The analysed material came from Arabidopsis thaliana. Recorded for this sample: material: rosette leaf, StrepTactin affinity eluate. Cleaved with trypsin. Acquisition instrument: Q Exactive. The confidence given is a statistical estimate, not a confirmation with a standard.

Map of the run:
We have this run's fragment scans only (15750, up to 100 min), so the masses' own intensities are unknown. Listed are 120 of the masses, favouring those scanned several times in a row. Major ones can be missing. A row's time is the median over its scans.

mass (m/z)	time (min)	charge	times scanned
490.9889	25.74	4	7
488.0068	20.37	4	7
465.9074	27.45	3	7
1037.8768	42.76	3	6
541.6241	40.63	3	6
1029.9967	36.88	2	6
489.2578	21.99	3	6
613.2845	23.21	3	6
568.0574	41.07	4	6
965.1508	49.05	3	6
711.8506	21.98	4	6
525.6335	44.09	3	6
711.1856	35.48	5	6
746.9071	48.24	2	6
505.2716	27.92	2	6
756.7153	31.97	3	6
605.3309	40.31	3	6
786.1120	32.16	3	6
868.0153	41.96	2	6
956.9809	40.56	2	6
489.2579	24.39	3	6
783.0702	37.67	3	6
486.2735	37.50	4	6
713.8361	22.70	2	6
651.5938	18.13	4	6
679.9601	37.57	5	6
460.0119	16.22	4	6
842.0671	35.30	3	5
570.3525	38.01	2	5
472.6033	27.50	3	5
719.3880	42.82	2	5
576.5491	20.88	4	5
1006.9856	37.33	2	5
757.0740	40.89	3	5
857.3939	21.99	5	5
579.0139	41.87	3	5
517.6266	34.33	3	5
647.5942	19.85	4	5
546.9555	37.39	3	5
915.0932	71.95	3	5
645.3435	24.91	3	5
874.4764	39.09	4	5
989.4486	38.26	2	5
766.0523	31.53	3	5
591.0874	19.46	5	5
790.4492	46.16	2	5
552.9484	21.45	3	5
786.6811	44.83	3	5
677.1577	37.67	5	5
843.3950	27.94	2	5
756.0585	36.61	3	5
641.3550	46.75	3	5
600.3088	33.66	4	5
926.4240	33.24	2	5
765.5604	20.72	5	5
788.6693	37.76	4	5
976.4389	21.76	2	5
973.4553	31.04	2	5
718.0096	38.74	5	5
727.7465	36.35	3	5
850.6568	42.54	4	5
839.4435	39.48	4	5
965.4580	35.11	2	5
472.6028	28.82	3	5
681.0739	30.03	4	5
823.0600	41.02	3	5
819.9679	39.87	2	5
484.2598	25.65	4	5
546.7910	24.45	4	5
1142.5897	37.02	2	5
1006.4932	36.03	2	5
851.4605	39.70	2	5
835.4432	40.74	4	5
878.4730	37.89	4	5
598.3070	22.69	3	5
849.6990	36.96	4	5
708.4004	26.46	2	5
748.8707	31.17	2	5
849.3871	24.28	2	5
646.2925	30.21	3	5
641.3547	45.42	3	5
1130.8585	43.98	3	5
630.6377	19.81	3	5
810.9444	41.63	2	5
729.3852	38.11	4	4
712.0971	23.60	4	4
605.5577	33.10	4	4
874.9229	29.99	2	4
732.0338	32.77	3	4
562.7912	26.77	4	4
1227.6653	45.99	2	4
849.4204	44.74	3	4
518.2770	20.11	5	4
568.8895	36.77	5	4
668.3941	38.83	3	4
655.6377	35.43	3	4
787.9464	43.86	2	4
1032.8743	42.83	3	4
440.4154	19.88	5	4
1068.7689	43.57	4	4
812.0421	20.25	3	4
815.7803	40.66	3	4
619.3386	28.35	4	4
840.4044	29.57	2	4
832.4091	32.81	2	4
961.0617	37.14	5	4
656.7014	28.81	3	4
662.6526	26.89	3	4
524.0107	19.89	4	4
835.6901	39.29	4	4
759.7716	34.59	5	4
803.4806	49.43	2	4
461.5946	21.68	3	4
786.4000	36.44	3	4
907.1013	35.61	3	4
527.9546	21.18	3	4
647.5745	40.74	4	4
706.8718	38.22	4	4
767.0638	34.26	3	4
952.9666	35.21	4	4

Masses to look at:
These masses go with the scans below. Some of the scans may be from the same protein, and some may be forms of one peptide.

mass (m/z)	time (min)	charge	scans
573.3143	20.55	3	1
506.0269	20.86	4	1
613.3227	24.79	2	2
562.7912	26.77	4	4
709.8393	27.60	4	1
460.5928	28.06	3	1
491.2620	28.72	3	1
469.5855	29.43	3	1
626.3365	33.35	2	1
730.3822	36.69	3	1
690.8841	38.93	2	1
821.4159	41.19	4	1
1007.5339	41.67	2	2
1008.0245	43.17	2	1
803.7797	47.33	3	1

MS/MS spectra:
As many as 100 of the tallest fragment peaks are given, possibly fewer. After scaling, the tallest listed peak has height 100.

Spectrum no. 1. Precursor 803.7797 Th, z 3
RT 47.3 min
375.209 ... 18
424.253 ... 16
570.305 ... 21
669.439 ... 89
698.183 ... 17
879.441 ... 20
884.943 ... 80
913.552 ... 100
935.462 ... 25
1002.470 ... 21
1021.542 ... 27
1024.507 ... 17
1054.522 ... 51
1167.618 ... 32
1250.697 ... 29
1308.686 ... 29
Ranked matches:
1. IFNLDLSHNLLTDPFPVLNVK 0.90
Protein: Leucine-rich repeat (LRR) family protein (At1g33590, A0A1P8AWX3)
Matched peaks:
669.44	y(6)
913.55	y(8)
375.21	b(3)
1054.52	b(9)
1167.62	b(10)
424.25	internal PVLN

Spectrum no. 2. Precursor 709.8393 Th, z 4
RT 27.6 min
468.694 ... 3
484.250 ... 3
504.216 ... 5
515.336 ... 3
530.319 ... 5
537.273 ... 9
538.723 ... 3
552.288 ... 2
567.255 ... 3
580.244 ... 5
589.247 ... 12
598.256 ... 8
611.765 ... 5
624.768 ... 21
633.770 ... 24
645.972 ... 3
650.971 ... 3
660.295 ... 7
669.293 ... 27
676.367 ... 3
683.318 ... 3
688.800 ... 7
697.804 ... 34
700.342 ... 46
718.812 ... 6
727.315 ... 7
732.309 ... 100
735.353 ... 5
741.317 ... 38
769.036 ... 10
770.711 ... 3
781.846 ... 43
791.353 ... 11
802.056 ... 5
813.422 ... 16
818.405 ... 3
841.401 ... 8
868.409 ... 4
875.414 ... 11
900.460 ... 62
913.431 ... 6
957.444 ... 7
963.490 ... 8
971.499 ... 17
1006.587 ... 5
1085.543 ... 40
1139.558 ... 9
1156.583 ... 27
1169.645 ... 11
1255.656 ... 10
Ranked matches:
1. DTEGHGTHTASTAAGSVVANASLYQYAR via the M+1 peak 0.99
Protein: Subtilisin-like protease SBT1.4 (SBT1.4, Q9LVJ1)
Matched peaks:
537.27	y(4)
700.34	y(5)
813.42	y(6)
900.46	y(7)
971.50	y(8)
1085.54	y(9)
1156.58	y(10)
1255.66	y(11)
468.69	b(9)^2
504.22	b(10)^2
598.26	b(12)^2
633.77	b(13)^2
669.29	b(14)^2
697.80	b(15)^2
741.32	b(16)^2
645.97	b(21)^3
683.32	y(5)-NH3
1139.56	y(10)-NH3
538.72	b(11)-H2O^2
589.25	b(12)-H2O^2
624.77	b(13)-H2O^2
660.30	b(14)-H2O^2
688.80	b(15)-H2O^2
732.31	b(16)-H2O^2
781.85	b(17)-H2O^2

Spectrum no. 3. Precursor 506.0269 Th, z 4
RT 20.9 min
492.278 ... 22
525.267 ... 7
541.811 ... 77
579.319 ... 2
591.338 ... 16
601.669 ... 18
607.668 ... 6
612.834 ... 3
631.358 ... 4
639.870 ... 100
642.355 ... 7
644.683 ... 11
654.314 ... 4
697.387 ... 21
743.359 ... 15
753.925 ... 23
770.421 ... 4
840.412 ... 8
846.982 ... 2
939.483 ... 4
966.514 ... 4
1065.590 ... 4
Ranked matches: no confident match

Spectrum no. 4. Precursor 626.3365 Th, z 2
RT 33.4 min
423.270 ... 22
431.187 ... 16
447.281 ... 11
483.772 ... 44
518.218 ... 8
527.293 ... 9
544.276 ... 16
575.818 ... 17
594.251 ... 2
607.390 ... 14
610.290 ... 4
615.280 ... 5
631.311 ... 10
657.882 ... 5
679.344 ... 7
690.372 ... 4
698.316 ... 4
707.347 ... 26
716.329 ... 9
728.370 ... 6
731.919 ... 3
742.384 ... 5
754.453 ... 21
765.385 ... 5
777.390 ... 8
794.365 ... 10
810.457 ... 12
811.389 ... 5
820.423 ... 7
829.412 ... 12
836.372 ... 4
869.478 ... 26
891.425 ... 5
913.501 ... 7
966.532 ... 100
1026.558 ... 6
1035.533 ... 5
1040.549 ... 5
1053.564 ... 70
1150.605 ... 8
Ranked matches:
1. TPSPDFAIYIK 0.99
Protein: Phosphoethanolamine N-methyltransferase 3 (NMT3, Q9C6B9)
Matched peaks:
607.39	y(5)
754.45	y(6)
869.48	y(7)
966.53	y(8)
483.77	y(8)^2
1053.56	y(9)
527.29	y(9)^2
1150.61	y(10)
575.82	y(10)^2
716.33	b(7)
829.41	b(8)
698.32	b(7)-H2O
544.28	internal PDFAI
615.28	internal PSPDFA
707.35	internal PDFAIY

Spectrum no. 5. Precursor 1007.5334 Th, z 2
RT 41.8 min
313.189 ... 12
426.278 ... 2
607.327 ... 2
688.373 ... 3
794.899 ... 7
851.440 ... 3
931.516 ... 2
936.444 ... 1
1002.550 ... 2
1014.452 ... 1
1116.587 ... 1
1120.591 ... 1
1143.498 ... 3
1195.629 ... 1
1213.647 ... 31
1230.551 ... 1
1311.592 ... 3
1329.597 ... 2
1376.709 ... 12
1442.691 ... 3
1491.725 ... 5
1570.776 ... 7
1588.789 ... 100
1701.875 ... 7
Ranked matches:
1. ALQLPDYPNANELESVLK 0.90
Protein: Phospho-2-dehydro-3-deoxyheptonate aldolase 1, chloroplastic (DHS1, P29976)
Matched peaks:
931.52	y(8)
1002.55	y(9)
1116.59	y(10)
1213.65	y(11)
607.33	y(11)^2
1376.71	y(12)
1491.73	y(13)
1588.79	y(14)
794.90	y(14)^2
1701.88	y(15)
851.44	y(15)^2
313.19	b(3)
1195.63	y(11)-H2O
1570.78	y(14)-H2O

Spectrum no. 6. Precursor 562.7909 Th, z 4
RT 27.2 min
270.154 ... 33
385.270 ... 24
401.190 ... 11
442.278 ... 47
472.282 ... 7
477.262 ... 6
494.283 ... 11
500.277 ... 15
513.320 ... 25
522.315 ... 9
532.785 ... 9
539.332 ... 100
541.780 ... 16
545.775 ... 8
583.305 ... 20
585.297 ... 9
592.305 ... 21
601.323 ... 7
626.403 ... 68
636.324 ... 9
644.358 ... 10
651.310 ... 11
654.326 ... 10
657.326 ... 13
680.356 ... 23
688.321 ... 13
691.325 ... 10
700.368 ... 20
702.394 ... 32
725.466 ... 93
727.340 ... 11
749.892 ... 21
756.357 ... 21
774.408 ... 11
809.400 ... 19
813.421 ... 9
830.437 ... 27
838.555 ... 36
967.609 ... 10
Ranked matches: no peptide assigned

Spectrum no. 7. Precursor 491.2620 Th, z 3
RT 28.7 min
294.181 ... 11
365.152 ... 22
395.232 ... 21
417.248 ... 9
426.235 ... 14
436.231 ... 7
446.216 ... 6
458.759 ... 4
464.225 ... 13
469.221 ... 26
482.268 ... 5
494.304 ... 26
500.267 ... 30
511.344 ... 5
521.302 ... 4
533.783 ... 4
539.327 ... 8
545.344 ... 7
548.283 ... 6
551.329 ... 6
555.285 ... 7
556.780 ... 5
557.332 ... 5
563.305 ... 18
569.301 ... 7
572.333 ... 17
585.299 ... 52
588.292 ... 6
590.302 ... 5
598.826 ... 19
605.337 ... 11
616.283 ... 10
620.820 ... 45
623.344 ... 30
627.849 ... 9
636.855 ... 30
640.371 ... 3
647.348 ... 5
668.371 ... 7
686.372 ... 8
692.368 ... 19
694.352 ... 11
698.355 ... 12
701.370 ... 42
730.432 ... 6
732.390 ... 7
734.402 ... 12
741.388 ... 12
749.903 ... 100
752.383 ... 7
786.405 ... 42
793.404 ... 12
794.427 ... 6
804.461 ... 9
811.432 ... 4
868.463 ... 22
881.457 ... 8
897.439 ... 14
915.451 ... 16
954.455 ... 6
Ranked matches:
1. EKSVLEYEVTFK 0.99
Protein: Subtilisin-like protease SBT1.4 (SBT1.4, Q9LVJ1)
Matched peaks:
294.18	y(2)
395.23	y(3)
494.30	y(4)
623.34	y(5)
786.41	y(6)
915.45	y(7)
557.33	b(5)
686.37	b(6)
605.34	y(5)-H2O
897.44	y(7)-H2O
598.83	y(10)-H2O^2
426.24	b(4)-H2O
539.33	b(5)-H2O
668.37	b(6)-H2O

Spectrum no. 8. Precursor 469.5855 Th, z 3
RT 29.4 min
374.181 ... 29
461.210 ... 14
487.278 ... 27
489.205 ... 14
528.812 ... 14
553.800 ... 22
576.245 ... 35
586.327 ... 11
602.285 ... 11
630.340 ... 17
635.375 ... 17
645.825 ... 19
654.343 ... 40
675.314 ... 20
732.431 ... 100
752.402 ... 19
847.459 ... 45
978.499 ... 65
Ranked matches:
1. VSNKMDPFELVK 0.99
Protein: Phospho-2-dehydro-3-deoxyheptonate aldolase 1, chloroplastic (DHS1, P29976)
Matched peaks:
635.38	y(5)
732.43	y(6)
847.46	y(7)
978.50	y(8)
553.80	y(9)^2
654.34	y(11)^2
675.31	b(6)
645.83	y(11)-NH3^2
586.33	internal PFELV

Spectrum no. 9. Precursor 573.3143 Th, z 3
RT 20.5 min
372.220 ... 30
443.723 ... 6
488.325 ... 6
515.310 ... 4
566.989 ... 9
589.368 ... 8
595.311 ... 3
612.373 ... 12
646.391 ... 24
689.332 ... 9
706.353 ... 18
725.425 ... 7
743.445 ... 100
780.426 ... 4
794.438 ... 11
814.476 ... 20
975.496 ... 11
Ranked matches:
1. VKNSYNPTAPGTVITR 0.90
Protein: Aspartokinase 2, chloroplastic (AK2, O23653) (or a close relative)
Matched peaks:
488.33	y(4)
589.37	y(5)
646.39	y(6)
743.45	y(7)
372.22	y(7)^2
814.48	y(8)
706.35	b(6)
975.50	b(9)
725.43	y(7)-H2O
689.33	b(6)-NH3
443.72	b(8)-H2O^2

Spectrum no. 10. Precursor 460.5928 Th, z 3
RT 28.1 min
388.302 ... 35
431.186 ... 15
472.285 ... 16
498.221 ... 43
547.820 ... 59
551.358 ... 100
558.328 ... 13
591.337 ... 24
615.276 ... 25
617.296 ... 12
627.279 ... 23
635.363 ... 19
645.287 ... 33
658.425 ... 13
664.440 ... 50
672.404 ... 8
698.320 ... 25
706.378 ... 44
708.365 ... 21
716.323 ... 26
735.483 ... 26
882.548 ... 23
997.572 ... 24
Relative to scan 4, the neutral mass is about 128.10 Da heavier. Recurring here: that scan's b(7). Moved by the same mass, divided by the ion's charge: scan 4's y(5) to 735.48 (y(6) here), y(6) to 882.55 (y(7) here), y(7) to 997.57 (y(8) here), y(8)^2 to 547.82 (y(9)^2 here), y(9)^2 to 591.34 (y(10)^2 here).
Ranked matches:
1. TPSPDFAIYIKK 0.98
Protein: Phosphoethanolamine N-methyltransferase 3 (NMT3, Q9C6B9)
Matched peaks:
551.36	y(4)
664.44	y(5)
735.48	y(6)
882.55	y(7)
997.57	y(8)
547.82	y(9)^2
591.34	y(10)^2
498.22	b(5)
645.29	b(6)
716.32	b(7)
627.28	b(6)-H2O
698.32	b(7)-H2O
617.30	a(6)
615.28	internal PSPDFA

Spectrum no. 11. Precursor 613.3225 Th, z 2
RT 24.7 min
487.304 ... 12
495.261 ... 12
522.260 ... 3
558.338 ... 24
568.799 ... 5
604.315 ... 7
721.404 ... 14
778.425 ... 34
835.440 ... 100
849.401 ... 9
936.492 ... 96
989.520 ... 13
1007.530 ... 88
Ranked matches:
1. AFATGGYAAIQR 0.99
Protein: Phospho-2-dehydro-3-deoxyheptonate aldolase 1, chloroplastic (DHS1, P29976)
Matched peaks:
487.30	y(4)
558.34	y(5)
721.40	y(6)
778.43	y(7)
835.44	y(8)
936.49	y(9)
1007.53	y(10)
989.52	y(10)-H2O
495.26	y(10)-H2O^2
568.80	y(11)-H2O^2
604.32	precursor-H2O^2

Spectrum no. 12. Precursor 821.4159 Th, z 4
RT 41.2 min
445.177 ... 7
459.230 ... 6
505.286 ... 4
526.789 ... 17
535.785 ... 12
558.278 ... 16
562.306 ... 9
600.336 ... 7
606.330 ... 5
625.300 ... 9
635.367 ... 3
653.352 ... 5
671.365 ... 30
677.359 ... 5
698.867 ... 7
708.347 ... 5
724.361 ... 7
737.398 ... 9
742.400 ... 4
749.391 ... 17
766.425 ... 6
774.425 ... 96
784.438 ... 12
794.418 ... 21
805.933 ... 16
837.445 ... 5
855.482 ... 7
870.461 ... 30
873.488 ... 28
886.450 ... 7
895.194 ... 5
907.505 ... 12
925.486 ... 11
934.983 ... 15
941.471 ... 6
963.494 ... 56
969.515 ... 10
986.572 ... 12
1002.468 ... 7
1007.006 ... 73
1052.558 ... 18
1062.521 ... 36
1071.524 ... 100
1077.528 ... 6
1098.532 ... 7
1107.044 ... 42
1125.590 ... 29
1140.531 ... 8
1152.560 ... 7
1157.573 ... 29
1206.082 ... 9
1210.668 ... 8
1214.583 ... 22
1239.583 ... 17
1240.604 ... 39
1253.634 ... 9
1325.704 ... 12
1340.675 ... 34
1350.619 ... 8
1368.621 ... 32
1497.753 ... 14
Ranked matches:
1. LAGGAGMILANTAESGEELTADSHLVPATMVGAK 0.99
Protein: Subtilisin-like protease SBT1.4 (SBT1.4, Q9LVJ1)
Matched peaks:
505.29	y(5)
606.33	y(6)
677.36	y(7)
774.43	y(8)
873.49	y(9)
986.57	y(10)
1210.67	y(12)
1325.70	y(13)
698.87	y(14)^2
1497.75	y(15)
749.39	y(15)^2
805.93	y(16)^2
870.46	y(17)^2
934.98	y(18)^2
963.49	y(19)^2
1007.01	y(20)^2
1071.52	y(21)^2
1107.04	y(22)^2
1157.57	y(23)^2
1214.58	y(24)^2
558.28	b(7)
671.37	b(8)
784.44	b(9)
855.48	b(10)
969.52	b(11)
1062.52	y(21)-H2O^2
1098.53	y(22)-NH3^2
1206.08	y(24)-NH3^2
653.35	b(8)-H2O
766.43	b(9)-H2O
1052.56	b(12)-H2O
1253.63	b(14)-NH3
1340.68	b(15)-NH3
1140.53	b(24)-NH3^2

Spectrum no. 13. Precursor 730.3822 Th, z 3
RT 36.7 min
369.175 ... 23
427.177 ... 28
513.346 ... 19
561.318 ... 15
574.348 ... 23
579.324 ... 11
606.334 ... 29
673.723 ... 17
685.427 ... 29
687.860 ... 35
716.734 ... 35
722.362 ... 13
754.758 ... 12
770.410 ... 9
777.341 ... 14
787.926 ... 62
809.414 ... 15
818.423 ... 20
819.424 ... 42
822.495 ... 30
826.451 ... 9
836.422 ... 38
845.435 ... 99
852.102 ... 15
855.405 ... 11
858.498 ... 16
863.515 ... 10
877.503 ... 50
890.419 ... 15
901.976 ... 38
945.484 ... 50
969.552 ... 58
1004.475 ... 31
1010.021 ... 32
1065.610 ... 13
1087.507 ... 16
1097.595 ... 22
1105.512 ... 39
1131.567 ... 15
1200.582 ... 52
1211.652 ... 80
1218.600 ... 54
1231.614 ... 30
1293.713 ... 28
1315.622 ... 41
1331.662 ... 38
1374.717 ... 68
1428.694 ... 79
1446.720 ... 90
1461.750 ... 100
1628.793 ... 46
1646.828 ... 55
Ranked matches:
1. GIESLDLSYNQFHLNTIPK 0.99
Protein: Leucine-rich repeat (LRR) family protein (At1g33590, A0A1P8AWX3)
Matched peaks:
685.43	y(6)
822.50	y(7)
969.55	y(8)
1097.60	y(9)
1211.65	y(10)
606.33	y(10)^2
1374.72	y(11)
687.86	y(11)^2
1461.75	y(12)
787.93	y(13)^2
845.44	y(14)^2
901.98	y(15)^2
945.48	y(16)^2
1010.02	y(17)^2
809.41	b(14)^2
722.36	y(12)-H2O^2
836.42	y(14)-H2O^2
369.18	b(4)-H2O

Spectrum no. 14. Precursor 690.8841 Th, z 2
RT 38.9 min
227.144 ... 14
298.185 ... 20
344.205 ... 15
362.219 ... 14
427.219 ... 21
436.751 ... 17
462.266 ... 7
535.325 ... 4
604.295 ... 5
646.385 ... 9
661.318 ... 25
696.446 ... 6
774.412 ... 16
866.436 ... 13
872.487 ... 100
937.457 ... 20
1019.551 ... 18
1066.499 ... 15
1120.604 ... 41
Ranked matches:
1. LFTFPEAISISR 0.90
Protein: Exocyst subunit Exo70 family protein (At3g14090, A0A384KCC1)
Matched peaks:
462.27	y(4)
646.39	y(6)
872.49	y(8)
436.75	y(8)^2
1019.55	y(9)
1120.60	y(10)

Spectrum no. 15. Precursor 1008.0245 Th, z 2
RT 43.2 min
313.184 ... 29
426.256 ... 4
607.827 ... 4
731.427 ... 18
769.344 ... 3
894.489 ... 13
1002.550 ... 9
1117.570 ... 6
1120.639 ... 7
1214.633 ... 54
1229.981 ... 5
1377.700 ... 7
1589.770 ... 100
Relative to scan 5, this peptide measures about 0.98 Da heavier. Recurring here: that scan's b(3) and y(9). Shifted by that mass, divided by the ion's charge: scan 5's y(10) to 1117.57, y(11) to 1214.63, y(11)^2 to 607.83, y(12) to 1377.70, y(14) to 1589.77.
Ranked matches:
1. ALQLPDYPN(deam)ANELESVLK 0.85
2. ALQLPDYPNAN(deam)ELESVLK 0.05
Protein: Phospho-2-dehydro-3-deoxyheptonate aldolase 1, chloroplastic (DHS1, P29976)
Matched peaks for the first candidate:
1002.55	y(9)
1117.57	y(10)
1214.63	y(11)
607.83	y(11)^2
1377.70	y(12)
1589.77	y(14)
313.18	b(3)

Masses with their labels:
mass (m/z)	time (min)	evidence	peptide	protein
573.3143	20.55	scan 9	VKNSYNPTAPGTVITR	AK2 (or a close relative)
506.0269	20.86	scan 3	unknown	-
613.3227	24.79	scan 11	AFATGGYAAIQR	DHS1
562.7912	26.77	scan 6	unknown	-
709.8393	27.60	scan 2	DTEGHGTHTASTAAGSVVANASLYQYAR via the M+1 peak	SBT1.4
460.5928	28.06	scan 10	TPSPDFAIYIKK	NMT3
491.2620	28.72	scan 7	EKSVLEYEVTFK	SBT1.4
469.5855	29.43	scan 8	VSNKMDPFELVK	DHS1
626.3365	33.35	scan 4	TPSPDFAIYIK	NMT3
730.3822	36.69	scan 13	GIESLDLSYNQFHLNTIPK	Leucine-rich repeat (LRR) family protein (A0A1P8AWX3)
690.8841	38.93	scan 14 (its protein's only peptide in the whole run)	LFTFPEAISISR	Exocyst subunit Exo70 family protein (A0A384KCC1) (rests on one peptide)
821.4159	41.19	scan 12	LAGGAGMILANTAESGEELTADSHLVPATMVGAK	SBT1.4
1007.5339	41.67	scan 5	ALQLPDYPNANELESVLK	DHS1
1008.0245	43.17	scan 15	ALQLPDYPN(deam)ANELESVLK (site uncertain)	DHS1
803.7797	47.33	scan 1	IFNLDLSHNLLTDPFPVLNVK	Leucine-rich repeat (LRR) family protein (A0A1P8AWX3)

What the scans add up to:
- Scans 1 and 13: 2 peptides of Leucine-rich repeat (LRR) family protein (At1g33590, A0A1P8AWX3). These scans cover residues 334-373 of its 514 residues.
- Scans 2, 7 and 12: 3 peptides of Subtilisin-like protease SBT1.4 (SBT1.4, Q9LVJ1). These scans cover residues 213-240, 422-455 and 722-733 of its 777 residues.
- Scans 4 and 10: 2 peptides of Phosphoethanolamine N-methyltransferase 3 (NMT3, Q9C6B9). These scans cover residues 391-402 of its 490 residues.
- Scans 5, 8, 11 and 15: 3 peptides of Phospho-2-dehydro-3-deoxyheptonate aldolase 1, chloroplastic (DHS1, P29976). These scans cover residues 85-102, 240-251 and 361-372 of its 525 residues.